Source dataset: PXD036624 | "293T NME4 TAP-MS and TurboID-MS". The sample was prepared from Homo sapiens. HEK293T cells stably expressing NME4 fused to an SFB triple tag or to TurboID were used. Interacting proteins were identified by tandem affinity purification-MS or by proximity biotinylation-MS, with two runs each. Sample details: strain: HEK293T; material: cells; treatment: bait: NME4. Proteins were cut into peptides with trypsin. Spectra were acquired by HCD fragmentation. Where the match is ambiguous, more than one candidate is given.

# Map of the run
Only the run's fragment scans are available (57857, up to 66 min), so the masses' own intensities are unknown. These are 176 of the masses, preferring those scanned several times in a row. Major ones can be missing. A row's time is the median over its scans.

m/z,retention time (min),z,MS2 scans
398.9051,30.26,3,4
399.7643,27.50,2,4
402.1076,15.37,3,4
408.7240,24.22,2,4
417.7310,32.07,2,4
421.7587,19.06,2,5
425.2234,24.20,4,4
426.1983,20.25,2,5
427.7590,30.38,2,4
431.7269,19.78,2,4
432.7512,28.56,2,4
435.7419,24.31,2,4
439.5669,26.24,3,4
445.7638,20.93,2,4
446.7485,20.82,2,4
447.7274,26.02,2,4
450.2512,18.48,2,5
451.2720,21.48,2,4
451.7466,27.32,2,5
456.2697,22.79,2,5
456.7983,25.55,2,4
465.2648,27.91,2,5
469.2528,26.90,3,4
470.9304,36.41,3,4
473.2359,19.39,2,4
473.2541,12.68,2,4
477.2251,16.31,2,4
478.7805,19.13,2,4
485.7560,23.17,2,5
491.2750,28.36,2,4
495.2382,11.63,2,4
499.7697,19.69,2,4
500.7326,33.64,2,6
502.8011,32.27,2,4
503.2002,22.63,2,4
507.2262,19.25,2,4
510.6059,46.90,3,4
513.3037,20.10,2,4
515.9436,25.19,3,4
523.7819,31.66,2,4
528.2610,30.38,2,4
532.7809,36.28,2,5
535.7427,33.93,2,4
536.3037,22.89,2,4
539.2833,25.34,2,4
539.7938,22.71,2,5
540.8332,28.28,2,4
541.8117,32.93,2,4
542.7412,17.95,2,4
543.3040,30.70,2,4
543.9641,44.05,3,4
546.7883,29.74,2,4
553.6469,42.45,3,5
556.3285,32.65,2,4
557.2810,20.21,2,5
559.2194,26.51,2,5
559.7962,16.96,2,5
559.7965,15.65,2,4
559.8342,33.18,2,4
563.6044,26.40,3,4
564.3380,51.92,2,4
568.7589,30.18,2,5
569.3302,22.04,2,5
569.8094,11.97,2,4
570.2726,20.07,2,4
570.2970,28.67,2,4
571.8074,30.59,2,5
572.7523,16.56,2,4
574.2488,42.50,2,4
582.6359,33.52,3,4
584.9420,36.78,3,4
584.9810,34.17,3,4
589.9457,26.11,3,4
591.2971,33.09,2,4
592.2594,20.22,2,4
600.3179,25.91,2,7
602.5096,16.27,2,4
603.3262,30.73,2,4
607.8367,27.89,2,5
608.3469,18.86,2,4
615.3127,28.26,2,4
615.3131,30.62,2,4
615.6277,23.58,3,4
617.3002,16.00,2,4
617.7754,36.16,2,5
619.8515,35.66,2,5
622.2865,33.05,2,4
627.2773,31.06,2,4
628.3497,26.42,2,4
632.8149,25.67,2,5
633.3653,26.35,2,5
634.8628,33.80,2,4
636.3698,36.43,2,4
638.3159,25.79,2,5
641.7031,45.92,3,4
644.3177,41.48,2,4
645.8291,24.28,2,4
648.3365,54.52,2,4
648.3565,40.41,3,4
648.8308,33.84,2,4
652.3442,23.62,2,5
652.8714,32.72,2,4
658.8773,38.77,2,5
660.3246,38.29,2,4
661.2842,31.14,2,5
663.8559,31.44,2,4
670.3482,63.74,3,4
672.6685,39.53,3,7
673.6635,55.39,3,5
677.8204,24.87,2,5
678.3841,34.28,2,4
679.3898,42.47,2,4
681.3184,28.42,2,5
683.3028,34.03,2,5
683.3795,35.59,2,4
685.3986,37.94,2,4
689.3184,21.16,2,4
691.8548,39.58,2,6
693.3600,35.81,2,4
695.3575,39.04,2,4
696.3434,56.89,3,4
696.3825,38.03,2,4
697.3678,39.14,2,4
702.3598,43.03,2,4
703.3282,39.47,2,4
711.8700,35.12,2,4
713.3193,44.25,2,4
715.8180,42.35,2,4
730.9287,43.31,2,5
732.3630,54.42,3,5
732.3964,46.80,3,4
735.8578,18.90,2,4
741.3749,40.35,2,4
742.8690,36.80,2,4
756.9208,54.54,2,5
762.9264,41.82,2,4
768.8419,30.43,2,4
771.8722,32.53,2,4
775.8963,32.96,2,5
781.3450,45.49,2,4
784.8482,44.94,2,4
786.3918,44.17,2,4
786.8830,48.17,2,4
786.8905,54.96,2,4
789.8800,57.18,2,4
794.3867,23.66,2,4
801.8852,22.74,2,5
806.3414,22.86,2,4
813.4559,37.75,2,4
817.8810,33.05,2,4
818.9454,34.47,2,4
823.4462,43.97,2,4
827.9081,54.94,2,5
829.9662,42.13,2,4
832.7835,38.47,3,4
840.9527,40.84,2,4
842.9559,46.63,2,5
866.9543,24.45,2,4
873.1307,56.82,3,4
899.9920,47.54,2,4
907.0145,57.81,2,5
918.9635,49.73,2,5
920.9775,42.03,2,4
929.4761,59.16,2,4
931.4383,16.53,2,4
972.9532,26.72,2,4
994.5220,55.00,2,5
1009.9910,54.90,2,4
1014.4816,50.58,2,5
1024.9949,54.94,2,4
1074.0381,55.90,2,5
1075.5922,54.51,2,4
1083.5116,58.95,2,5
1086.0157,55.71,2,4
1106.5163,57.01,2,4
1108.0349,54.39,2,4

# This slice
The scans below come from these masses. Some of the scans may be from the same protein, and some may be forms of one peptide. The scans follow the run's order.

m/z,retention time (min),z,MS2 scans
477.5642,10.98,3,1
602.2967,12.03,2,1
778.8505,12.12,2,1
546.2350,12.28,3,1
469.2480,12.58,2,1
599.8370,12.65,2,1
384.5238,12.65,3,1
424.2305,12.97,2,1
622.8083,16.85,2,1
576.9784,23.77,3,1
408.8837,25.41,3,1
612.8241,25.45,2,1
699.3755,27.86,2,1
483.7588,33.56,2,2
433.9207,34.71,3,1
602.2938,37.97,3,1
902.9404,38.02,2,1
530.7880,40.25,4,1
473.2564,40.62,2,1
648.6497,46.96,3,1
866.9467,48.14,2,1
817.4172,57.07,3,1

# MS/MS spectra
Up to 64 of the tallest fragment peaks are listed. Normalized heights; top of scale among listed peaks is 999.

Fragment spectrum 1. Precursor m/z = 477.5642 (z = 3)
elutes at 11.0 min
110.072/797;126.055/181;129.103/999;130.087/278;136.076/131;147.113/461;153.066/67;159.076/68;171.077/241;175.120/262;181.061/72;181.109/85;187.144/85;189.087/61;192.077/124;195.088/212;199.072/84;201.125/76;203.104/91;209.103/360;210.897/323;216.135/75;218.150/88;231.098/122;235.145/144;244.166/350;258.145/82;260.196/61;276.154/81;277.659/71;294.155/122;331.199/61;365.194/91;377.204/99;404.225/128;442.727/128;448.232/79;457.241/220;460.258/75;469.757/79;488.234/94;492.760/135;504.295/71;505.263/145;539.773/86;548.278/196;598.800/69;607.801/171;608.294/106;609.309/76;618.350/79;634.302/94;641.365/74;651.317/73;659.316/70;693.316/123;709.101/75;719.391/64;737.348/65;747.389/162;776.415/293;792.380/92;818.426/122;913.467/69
Candidate peptides:
1. ESTEAHGTIQTEK (99%)
Source protein: Keratin-like protein KRT222 (KRT222, Q8N1A0) (or a close relative)
Assignments: y1 147.113; y2 276.154; y3 377.204; y4 505.263; y5 618.350; y6 719.391; y7 776.415; y8 913.467; y8++ 457.241; y9++ 492.760; y11++ 607.801; y12++ 651.317; y1-H2O 129.103; y1-NH3 130.087; y2-H2O 258.145; y4-NH3 488.234; y8-H2O++ 448.232; y10-H2O++ 548.278; y11-H2O++ 598.800; b2-H2O 199.072; a2 189.087; imm. H 110.072

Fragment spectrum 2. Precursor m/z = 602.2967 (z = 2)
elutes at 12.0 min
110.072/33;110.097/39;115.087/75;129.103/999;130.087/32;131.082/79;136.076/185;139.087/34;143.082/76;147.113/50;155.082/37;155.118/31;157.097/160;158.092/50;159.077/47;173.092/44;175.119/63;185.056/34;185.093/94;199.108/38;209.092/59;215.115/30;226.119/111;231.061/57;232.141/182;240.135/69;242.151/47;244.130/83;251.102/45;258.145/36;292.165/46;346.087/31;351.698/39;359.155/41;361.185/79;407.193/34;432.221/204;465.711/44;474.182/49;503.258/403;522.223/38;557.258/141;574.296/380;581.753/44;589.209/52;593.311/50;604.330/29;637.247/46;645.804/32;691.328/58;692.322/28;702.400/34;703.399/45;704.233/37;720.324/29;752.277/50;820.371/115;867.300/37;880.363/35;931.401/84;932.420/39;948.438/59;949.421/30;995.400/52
Candidate peptides:
1. AALQEEEQASK (90%)
Source protein: Isoform 2 of Kinesin-like protein KIF2A (KIF2A, O00139-2) (or a close relative)
Assignments: y1 147.113; y6 691.328; y7 820.371; y8 948.438; b2 143.082; y1-H2O 129.103; y1-NH3 130.087; y8-NH3 931.401; y8-H2O++ 465.711; a2 115.087

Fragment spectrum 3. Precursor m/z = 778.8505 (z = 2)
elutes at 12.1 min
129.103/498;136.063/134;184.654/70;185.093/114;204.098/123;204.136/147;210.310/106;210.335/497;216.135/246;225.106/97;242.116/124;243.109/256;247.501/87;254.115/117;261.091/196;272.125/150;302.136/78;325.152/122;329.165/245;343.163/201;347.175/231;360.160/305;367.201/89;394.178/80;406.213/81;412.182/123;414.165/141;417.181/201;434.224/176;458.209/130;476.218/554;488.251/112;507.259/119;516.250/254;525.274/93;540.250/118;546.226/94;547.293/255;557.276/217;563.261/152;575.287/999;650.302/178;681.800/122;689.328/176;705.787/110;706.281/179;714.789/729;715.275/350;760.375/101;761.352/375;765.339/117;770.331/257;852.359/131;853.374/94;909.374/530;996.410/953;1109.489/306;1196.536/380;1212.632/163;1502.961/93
Candidate peptides:
1. ASTTSLSGSDSETEGK (99%)
Source protein: Cap-specific mRNA (nucleoside-2'-O-)-methyltransferase 1 (CMTR1, Q8N1G2)
Assignments: y2 204.136; y4 434.224; y5 563.261; y6 650.302; y7 765.339; y8 852.359; y9 909.374; y10 996.410; y11 1109.489; y12 1196.536; y1-H2O 129.103; b3-H2O 242.116; b4-H2O 343.163; parent-NH3++ 770.331

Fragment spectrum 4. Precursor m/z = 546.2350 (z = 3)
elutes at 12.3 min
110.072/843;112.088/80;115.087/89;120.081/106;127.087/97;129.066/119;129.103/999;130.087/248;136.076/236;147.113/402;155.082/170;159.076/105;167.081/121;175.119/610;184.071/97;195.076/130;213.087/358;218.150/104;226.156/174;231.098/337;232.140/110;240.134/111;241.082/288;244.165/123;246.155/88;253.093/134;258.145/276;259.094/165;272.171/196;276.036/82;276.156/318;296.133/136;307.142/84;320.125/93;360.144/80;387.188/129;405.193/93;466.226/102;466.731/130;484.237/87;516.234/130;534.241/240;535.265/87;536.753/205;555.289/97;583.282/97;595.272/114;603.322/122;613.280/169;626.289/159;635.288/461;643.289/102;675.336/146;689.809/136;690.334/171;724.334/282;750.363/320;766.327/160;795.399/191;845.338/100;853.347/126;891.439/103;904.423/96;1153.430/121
Candidate peptides:
1. EEPKEEEMTEEEK (99%)
Source protein: Transcription elongation regulator 1 (TCERG1, O14776)
Assignments: y1 147.113; y2 276.156; y3 405.193; y4 534.241; y5 635.288; y6 766.327; y11++ 689.809; b2 259.094; b4 484.237; b5 613.280; b5++ 307.142; y1-H2O 129.103; y1-NH3 130.087; y2-H2O 258.145; y3-H2O 387.188; y4-H2O 516.234; b2-H2O 241.082; b4-H2O 466.226; b5-H2O 595.272; b7-H2O 853.347; a2 231.098

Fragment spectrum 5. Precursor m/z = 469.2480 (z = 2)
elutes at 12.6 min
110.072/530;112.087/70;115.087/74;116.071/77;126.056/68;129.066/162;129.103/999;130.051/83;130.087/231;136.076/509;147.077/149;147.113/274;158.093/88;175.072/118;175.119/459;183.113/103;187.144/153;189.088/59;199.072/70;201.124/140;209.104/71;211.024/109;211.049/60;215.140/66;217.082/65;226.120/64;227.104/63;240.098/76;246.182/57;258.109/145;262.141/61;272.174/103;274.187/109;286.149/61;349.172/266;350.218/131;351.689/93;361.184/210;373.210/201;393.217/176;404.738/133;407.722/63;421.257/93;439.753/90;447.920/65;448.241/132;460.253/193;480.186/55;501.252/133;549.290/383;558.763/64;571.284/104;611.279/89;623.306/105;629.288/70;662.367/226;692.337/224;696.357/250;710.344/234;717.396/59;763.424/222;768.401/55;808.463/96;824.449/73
Candidate peptides:
1. SSTITVSDK (99%)
Source protein: Type II inositol 1,4,5-trisphosphate 5-phosphatase (INPP5B, P32019)
Assignments: y1 147.113; y2 262.141; y3 349.172; y4 448.241; y5 549.290; y6 662.367; y7 763.424; b2 175.072; y1-H2O 129.103; y1-NH3 130.087; y7-H2O++ 373.210; b3-H2O 258.109; a2 147.077

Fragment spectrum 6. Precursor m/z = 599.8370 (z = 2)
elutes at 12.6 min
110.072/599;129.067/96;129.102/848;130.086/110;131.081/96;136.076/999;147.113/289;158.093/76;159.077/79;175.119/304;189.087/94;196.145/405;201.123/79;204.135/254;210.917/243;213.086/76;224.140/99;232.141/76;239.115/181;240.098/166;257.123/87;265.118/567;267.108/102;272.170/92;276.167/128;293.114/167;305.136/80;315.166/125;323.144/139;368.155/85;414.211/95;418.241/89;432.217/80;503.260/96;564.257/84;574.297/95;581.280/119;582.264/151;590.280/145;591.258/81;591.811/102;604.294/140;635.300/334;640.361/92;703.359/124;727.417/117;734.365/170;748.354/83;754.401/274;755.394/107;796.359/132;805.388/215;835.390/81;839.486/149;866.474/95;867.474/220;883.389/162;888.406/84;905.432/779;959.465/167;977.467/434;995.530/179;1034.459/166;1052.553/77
Candidate peptides:
1. RANINANLQGK (90%)
Source protein: RPA-related protein RADX (RADX, Q6NSI4)
Assignments: y1 147.113; y2 204.135; b6 640.361; b7 754.401; b8 867.474; b9 995.530; b10 1052.553; y1-H2O 129.102; y1-NH3 130.086; y3-NH3 315.166; a8 839.486

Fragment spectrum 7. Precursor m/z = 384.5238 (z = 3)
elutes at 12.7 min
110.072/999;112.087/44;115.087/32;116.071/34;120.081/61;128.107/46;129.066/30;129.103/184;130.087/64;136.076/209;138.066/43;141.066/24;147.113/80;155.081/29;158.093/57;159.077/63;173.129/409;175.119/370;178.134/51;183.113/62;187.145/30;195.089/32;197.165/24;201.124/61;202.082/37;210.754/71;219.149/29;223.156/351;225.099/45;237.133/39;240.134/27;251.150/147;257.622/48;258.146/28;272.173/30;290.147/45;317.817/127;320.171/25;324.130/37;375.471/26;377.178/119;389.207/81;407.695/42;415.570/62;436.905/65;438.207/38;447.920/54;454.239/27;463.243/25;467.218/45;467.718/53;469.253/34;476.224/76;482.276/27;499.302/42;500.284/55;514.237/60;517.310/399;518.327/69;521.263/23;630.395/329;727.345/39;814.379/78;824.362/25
Candidate peptides:
1. SIHSNVHSDR (99%)
Source protein: Centrosome-associated protein 350 (CEP350, Q5VT06)
Assignments: y1 175.119; y2 290.147; y3 377.178; y4 514.237; y4++ 257.622; y6 727.345; y7 814.379; y7++ 407.695; y8++ 476.224; y8+++ 317.817; b2 201.124; y1-NH3 158.093; y8-H2O++ 467.218; b2-H2O 183.113; b3-H2O 320.171; a2 173.129; int SN 202.082; int IH-CO 223.156; int HS 225.099; int VH 237.133; int IH 251.150; int HSNV 438.207; imm. H 110.072; imm. R-NH3 112.087; y8-H2O++ 13C 467.718

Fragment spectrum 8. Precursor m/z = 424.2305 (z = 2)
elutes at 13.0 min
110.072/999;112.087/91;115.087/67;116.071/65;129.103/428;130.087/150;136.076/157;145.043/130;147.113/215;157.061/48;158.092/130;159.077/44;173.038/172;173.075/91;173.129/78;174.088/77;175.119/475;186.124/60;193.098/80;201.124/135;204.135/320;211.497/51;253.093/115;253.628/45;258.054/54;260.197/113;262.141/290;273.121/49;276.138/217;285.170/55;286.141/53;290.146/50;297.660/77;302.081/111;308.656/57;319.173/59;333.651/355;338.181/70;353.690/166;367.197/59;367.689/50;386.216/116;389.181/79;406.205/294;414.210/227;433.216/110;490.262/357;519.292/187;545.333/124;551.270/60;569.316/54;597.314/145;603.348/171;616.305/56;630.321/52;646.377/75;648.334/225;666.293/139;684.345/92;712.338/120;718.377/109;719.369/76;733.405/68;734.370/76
Candidate peptides:
1. NSTGVEIK (90%)
Source protein: CCR4-NOT transcription complex subunit 11 (CNOT11, Q9UKZ1)
Assignments: y1 147.113; y2 260.197; y5 545.333; y6 646.377; y7 733.405; y1-H2O 129.103; y1-NH3 130.087; a2 174.088
Probably mixed in: RQEHDISLDR/3 at m/z 423.55, with y1 175.119; b2 285.170; y2 290.146; b3 414.210; y4 490.262; b4 551.270; y5 603.348; b5 666.293; y6 718.377

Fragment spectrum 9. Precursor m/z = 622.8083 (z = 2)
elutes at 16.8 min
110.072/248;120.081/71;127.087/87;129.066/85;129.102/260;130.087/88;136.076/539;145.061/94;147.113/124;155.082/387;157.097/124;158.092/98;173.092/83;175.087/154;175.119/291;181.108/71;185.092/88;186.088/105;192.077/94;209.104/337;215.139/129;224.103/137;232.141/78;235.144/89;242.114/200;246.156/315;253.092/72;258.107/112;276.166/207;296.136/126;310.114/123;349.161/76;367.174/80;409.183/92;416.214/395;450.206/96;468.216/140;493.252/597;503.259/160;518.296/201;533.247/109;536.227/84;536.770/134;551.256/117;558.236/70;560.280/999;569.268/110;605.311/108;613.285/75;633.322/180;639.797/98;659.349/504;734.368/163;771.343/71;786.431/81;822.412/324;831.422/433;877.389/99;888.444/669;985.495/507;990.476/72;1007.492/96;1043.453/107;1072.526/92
Candidate peptides:
1. ATSPGPTDLETR (99%)
Source protein: Centrosome-associated protein 350 (CEP350, Q5VT06)
Assignments: y1 175.119; y2 276.166; y4 518.296; y5 633.322; y6 734.368; y7 831.422; y7++ 416.214; y8 888.444; y9 985.495; y9++ 493.252; y10 1072.526; y10++ 536.770; b2 173.092; y1-NH3 158.092; b2-H2O 155.082; b3-H2O 242.114; int SP-CO 157.097; int SP 185.092

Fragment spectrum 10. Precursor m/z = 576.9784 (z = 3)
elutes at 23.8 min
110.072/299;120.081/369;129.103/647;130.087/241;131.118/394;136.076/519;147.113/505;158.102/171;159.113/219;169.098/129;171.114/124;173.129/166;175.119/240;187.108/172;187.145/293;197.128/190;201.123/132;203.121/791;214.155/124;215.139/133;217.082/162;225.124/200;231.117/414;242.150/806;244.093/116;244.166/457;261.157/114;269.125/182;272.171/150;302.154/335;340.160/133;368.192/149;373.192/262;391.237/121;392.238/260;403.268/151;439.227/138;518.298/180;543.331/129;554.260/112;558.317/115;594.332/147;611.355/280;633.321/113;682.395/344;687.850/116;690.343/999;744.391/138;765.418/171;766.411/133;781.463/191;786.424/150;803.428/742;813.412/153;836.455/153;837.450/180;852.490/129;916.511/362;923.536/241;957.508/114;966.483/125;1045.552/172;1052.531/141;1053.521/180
Candidate peptides:
1. IQLSNQELLGDDQKK (99%)
Source protein: Centrosome-associated protein 350 (CEP350, Q5VT06)
Assignments: y1 147.113; y3 403.268; y4 518.298; y5 633.321; y6 690.343; y7 803.428; y8 916.511; y9 1045.552; y12++ 687.850; y13++ 744.391; b2 242.150; b7 813.412; y1-H2O 129.103; y1-NH3 130.087; b2-NH3 225.124; a2 214.155

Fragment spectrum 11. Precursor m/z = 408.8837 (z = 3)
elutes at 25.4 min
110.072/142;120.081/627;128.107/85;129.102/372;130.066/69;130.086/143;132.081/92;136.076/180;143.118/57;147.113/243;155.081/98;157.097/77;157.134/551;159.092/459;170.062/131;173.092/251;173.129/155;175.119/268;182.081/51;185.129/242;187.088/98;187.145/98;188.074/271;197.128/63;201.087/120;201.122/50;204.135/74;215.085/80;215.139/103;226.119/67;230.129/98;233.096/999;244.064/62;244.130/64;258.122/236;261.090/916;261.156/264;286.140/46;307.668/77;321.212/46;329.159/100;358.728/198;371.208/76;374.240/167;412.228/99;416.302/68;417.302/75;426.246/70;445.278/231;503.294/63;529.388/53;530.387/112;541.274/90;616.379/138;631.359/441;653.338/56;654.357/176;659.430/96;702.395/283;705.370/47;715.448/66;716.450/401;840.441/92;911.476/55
Candidate peptides:
1. AELAWLEHQK (99%)
Source protein: Centrosome-associated protein 350 (CEP350, Q5VT06)
Assignments: y1 147.113; y3 412.228; y4 541.274; y5 654.357; y6 840.441; y7 911.476; b2 201.087; y1-H2O 129.102; y1-NH3 130.086; a2 173.092; imm. H 110.072; imm. W 159.092

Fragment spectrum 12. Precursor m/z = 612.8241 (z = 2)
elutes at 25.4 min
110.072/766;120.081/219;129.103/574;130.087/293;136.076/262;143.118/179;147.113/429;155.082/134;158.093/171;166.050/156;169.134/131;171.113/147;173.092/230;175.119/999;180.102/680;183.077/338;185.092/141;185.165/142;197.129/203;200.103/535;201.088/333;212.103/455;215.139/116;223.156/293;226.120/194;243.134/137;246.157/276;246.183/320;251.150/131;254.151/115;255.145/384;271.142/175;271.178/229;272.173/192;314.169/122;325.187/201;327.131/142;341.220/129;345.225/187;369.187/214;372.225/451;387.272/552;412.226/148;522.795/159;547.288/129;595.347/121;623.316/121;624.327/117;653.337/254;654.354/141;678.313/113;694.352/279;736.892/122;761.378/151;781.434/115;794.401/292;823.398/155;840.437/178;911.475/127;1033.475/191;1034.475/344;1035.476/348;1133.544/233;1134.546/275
Same neutral mass as scan 11, at another charge and at about the same time. Recurring here: that scan's b2, y1, y3, y5, y6 and y7.
Candidate peptides:
1. AELAWLEHQK (99%)
Source protein: Centrosome-associated protein 350 (CEP350, Q5VT06)
Assignments: y1 147.113; y3 412.226; y5 654.354; y6 840.437; y7 911.475; b2 201.088; b3 314.169; y1-H2O 129.103; y1-NH3 130.087; y6-NH3 823.398; b2-H2O 183.077; a2 173.092; imm. H 110.072

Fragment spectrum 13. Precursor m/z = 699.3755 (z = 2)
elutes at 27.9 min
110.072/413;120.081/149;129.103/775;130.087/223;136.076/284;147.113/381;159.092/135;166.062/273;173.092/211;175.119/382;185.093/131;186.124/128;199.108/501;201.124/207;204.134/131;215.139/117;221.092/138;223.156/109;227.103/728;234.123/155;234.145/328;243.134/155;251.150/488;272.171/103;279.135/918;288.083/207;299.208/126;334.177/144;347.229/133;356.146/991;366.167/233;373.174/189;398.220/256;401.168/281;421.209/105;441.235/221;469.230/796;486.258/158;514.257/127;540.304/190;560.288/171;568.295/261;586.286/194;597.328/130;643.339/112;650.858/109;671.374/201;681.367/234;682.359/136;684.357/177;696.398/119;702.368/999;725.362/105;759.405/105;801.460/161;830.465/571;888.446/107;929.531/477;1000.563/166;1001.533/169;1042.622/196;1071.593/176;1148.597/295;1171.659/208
Candidate peptides:
1. QVEQTKEHALSK (90%)
Source protein: Outer dense fiber protein 2 (ODF2, Q5BJF6)
Assignments: y1 147.113; y2 234.145; y3 347.229; y6 684.357; b5 586.286; y1-H2O 129.103; y1-NH3 130.087; y6-NH3++ 334.177; y7-NH3++ 398.220; imm. H 110.072
Probably mixed in: IHFIEAQDLQGK/2 at m/z 699.88, with y2 204.134; b2 251.150; y7 759.405; y8 888.446; y9 1001.533; y10 1148.597

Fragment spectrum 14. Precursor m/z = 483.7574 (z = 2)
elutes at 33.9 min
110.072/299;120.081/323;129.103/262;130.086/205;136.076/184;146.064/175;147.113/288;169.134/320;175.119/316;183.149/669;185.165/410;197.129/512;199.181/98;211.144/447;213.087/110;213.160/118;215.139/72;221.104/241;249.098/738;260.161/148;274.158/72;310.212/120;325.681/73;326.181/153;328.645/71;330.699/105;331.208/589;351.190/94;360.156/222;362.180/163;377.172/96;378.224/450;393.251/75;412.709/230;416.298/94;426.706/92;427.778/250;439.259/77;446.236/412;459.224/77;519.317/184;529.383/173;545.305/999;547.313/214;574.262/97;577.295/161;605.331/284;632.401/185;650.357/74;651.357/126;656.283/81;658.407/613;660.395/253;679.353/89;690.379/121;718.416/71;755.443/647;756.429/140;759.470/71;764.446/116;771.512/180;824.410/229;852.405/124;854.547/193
Candidate peptides:
1. (-17.03)-QHLPDFVK (99%)
Source protein: Centrosome-associated protein 350 (CEP350, Q5VT06)
Assignments: y1 147.113; y3 393.251; y5 605.331; y6 718.416; b2 249.098; b3 362.180; b5 574.262; y1-H2O 129.103; y1-NH3 130.086; a2 221.104; imm. H 110.072; imm. F 120.081

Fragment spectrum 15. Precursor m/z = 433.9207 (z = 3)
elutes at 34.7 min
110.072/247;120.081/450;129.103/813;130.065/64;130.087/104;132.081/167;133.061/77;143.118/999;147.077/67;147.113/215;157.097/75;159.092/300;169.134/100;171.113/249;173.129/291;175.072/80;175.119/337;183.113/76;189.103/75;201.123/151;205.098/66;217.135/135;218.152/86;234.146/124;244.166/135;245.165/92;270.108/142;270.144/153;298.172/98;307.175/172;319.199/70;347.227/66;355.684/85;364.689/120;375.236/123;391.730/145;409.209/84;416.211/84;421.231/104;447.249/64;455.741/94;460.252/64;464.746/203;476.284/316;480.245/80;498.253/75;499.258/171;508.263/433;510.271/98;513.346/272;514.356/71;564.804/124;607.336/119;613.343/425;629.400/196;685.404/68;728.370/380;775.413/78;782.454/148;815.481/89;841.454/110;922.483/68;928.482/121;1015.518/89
Candidate peptides:
1. GVQSLWGSLKPK (99%)
Source protein: Amyloid beta precursor protein binding family B member 1 (APBB1, O00213)
Assignments: y1 147.113; y2 244.166; y6 629.400; y7 815.481; b2 157.097; b7 728.370; b9 928.482; y1-NH3 130.087; a2 129.103; imm. W 159.092
Probably mixed in: GLLSSLDHTSIR/3 at m/z 433.57, with b2 171.113; y1 175.119; y3 375.236; y4 476.284; y5 613.343; y7 841.454; y9 1015.518

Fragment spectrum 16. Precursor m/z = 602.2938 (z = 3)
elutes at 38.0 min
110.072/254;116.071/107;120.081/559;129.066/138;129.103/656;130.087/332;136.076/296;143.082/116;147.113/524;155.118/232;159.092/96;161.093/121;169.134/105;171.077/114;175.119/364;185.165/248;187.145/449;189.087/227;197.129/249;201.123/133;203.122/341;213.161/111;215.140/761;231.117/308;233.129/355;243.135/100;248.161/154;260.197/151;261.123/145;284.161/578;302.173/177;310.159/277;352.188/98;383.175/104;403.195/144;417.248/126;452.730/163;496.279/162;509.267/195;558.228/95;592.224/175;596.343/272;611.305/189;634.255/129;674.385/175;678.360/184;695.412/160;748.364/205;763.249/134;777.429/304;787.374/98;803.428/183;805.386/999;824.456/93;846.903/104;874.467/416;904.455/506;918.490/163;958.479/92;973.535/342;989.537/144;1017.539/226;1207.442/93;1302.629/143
Candidate peptides:
1. EIPYSEDFEVSSFKK (90%)
Source protein: Centrosome-associated protein 350 (CEP350, Q5VT06)
Assignments: y1 147.113; y5 596.343; y6 695.412; y7 824.456; y11 1302.629; b2 243.135; y1-H2O 129.103; y1-NH3 130.087; a2 215.140; int PYSED 592.224; imm. F 120.081; imm. Y 136.076
Probably mixed in: VMVAEALDISR/2 at m/z 602.32, with y1 175.119; b2 231.117; y6 674.385; y7 803.428; y8 874.467; y9 973.535

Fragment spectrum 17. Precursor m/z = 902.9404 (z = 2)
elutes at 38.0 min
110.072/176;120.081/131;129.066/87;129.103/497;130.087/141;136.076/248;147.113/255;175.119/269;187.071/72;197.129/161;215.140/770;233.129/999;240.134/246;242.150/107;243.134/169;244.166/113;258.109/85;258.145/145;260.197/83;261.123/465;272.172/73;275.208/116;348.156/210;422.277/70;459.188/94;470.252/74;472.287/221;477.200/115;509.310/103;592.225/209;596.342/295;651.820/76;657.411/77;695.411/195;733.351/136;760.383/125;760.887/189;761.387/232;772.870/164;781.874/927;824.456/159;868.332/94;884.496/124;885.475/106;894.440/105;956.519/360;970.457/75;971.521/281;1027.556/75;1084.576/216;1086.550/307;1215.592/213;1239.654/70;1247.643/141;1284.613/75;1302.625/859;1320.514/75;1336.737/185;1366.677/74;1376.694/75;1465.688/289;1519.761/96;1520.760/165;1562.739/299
The same neutral mass as scan 16, at another charge and at about the same time. The peaks in common include scan 16's b2, y1, y5, y6, y7 and y11.
Candidate peptides:
1. EIPYSEDFEVSSFKK (99%)
Source protein: Centrosome-associated protein 350 (CEP350, Q5VT06)
Assignments: y1 147.113; y2 275.208; y3 422.277; y4 509.310; y5 596.342; y6 695.411; y7 824.456; y8 971.521; y9 1086.550; y10 1215.592; y11 1302.625; y11++ 651.820; y12 1465.688; y12++ 733.351; y13 1562.739; y13++ 781.874; b2 243.134; y1-H2O 129.103; y1-NH3 130.087; y11-H2O 1284.613; y13-H2O++ 772.870; a2 215.140; int PY-CO 233.129; int PY 261.123; int PYS 348.156; int PYSE 477.200; int PYSED 592.225; imm. F 120.081; imm. Y 136.076

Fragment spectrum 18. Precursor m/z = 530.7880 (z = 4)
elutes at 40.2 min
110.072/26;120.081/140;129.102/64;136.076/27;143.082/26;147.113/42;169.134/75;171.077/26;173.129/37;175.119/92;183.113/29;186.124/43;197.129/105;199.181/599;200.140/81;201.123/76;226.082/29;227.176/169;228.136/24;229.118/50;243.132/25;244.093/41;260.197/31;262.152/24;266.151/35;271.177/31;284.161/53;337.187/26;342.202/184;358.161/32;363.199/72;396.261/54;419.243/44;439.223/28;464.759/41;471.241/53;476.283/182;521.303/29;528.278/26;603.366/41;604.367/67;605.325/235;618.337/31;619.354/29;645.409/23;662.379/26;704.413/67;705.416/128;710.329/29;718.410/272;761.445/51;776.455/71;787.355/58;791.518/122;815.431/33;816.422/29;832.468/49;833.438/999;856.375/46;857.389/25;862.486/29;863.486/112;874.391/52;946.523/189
Candidate peptides:
1. IREESGDSLENVPALHLLK (90%)
Source protein: Centrosome-associated protein 350 (CEP350, Q5VT06)
Assignments: y1 147.113; y2 260.197; y7 791.518; y7++ 396.261; b4 528.278; b7 787.355; b8 874.391; y1-H2O 129.102; b8-H2O 856.375; imm. H 110.072
Probably mixed in: LLDLELTSR/2 at m/z 530.31, with y1 175.119; b2 227.176; y2 262.152; b3 342.202; y3 363.199; y4 476.283; y5 605.325; y6 718.410; y7 833.438; y8 946.523

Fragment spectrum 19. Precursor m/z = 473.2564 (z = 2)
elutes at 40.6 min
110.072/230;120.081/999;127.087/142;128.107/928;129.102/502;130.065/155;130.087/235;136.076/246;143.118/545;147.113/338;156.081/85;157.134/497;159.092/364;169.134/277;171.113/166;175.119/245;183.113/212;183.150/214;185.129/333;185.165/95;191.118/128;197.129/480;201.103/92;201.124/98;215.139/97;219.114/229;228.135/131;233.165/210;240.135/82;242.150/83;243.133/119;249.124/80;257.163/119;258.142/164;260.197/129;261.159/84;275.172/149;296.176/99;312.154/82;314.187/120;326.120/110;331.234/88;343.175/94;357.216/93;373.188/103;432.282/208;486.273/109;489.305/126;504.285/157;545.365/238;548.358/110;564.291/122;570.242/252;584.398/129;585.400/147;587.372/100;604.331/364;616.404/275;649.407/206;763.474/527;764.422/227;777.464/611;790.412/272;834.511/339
Candidate peptides:
1. (+42.01)-IWDTLQK (75%)
Source protein: Leucine-rich PPR motif-containing protein, mitochondrial (LRPPRC, P42704), if the peptide is right
Assignments: y1 147.113; y2 275.172; y4 489.305; y5 604.331; y6 790.412; y1-H2O 129.102; y1-NH3 130.087; y2-H2O 257.163; a1 128.107; a2 314.187; imm. W 159.092

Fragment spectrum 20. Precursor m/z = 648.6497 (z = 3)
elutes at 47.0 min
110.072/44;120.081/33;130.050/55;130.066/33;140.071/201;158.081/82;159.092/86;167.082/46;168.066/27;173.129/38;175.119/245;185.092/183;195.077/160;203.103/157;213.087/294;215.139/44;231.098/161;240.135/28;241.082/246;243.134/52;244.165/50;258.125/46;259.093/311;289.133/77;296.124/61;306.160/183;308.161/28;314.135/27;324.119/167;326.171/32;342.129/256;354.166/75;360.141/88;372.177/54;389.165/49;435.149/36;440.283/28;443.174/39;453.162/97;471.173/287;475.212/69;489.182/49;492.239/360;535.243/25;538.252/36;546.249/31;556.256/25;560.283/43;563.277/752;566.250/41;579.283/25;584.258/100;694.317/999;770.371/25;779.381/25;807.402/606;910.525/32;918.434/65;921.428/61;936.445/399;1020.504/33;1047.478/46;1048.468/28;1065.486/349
Candidate peptides:
1. GSLESIAEHVDASLSGSER (90%)
Source protein: Centrosome-associated protein 350 (CEP350, Q5VT06)
Assignments: y1 175.119; y5 535.243; y9 921.428; y10 1020.504; y11++ 579.283; y15++ 779.381; y15-H2O++ 770.371; b3-H2O 240.135; imm. H 110.072
Probably mixed in: ETEELMAWMR/2 at m/z 648.29, with b2 231.098; y2 306.160; b3 360.141; b4 489.182; y3 492.239; y4 563.277; y5 694.317; y6 807.402; y7 936.445; y8 1065.486

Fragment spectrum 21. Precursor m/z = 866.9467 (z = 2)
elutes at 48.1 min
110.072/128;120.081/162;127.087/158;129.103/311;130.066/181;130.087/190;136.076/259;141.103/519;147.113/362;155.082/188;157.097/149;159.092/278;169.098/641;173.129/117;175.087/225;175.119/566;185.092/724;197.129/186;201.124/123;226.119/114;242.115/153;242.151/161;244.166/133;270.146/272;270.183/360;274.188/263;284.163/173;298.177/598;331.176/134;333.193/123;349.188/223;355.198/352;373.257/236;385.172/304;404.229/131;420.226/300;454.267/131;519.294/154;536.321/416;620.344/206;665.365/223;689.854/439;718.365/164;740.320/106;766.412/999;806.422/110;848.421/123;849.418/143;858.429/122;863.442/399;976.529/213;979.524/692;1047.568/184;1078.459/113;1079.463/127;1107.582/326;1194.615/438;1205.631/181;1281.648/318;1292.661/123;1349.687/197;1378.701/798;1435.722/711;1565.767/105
Candidate peptides:
1. (+42.01)-AALGPSSQNVTEYVVR (99%)
Source protein: General transcription factor IIF subunit 1 (GTF2F1, P35269)
Assignments: y1 175.119; y2 274.188; y3 373.257; y4 536.321; y5 665.365; y6 766.412; y8 979.524; y9 1107.582; y10 1194.615; y11 1281.648; y12 1378.701; y12++ 689.854; y13 1435.722; y13++ 718.365; b2 185.092; b3 298.177; b4 355.198; y4-NH3 519.294; a2 157.097; a3 270.183; parent-NH3++ 858.429; int GP-CO 127.087; int GP 155.082; int VT-CO 173.129; int VT 201.124; int GPS 242.115; int ALG 242.151; imm. Y 136.076

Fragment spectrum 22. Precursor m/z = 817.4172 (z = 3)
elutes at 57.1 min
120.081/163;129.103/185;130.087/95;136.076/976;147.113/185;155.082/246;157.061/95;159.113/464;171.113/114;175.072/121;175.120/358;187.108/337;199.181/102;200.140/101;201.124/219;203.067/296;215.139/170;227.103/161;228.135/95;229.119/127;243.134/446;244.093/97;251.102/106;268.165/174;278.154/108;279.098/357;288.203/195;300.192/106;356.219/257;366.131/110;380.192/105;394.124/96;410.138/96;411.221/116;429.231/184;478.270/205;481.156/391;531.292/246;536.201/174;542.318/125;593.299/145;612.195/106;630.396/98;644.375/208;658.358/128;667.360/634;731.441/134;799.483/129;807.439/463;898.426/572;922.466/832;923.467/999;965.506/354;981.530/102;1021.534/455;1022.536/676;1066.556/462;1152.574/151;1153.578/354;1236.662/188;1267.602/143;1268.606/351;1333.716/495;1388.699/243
Candidate peptides:
1. SVLELIPELNEKEEAYN(+0.98)SLMK (85%)
Source protein: Leucine-rich PPR motif-containing protein, mitochondrial (LRPPRC, P42704)
Assignments: y1 147.113; y2 278.154; y4 478.270; y5 593.299; y15++ 898.426; b2 187.108; b3 300.192; b4 429.231; b5 542.318; b20++ 1152.574; y1-H2O 129.103; y1-NH3 130.087; b4-H2O 411.221; a2 159.113; int LEL 356.219; int YN(+0.98)S 366.131; imm. Y 136.076

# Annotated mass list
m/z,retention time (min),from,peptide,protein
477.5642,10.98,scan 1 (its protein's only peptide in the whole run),ESTEAHGTIQTEK,KRT222 (or a close relative) (rests on one peptide)
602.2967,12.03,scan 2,AALQEEEQASK,KIF2A (or a close relative)
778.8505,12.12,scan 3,ASTTSLSGSDSETEGK,CMTR1
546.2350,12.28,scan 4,EEPKEEEMTEEEK,TCERG1
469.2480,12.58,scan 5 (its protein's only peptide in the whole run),SSTITVSDK,INPP5B (rests on one peptide)
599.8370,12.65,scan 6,RANINANLQGK,RADX
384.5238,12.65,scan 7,SIHSNVHSDR,CEP350
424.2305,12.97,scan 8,NSTGVEIK,CNOT11
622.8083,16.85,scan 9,ATSPGPTDLETR,CEP350
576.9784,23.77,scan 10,IQLSNQELLGDDQKK,CEP350
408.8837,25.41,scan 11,AELAWLEHQK,CEP350
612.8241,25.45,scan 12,AELAWLEHQK,CEP350
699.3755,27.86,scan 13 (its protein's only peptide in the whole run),QVEQTKEHALSK,ODF2 (rests on one peptide)
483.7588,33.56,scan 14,(-17.03)-QHLPDFVK,CEP350
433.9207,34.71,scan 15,GVQSLWGSLKPK,APBB1
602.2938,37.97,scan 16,EIPYSEDFEVSSFKK,CEP350
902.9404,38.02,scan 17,EIPYSEDFEVSSFKK,CEP350
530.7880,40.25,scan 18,IREESGDSLENVPALHLLK,CEP350
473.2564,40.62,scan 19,(+42.01)-IWDTLQK (uncertain),"LRPPRC, if the peptide is right"
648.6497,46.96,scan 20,GSLESIAEHVDASLSGSER,CEP350
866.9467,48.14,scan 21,(+42.01)-AALGPSSQNVTEYVVR,GTF2F1
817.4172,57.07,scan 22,SVLELIPELNEKEEAYN(+0.98)SLMK,LRPPRC

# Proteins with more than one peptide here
- Scans 7, 9, 10, 11, 12, 14, 16, 17, 18 and 20: 8 peptides of Centrosome-associated protein 350 (CEP350, Q5VT06). These scans cover residues 1483-1490, 1715-1724, 1816-1827, 2160-2178, 2215-2233, 2372-2386, 2445-2454 and 2781-2795 of its 3117 residues.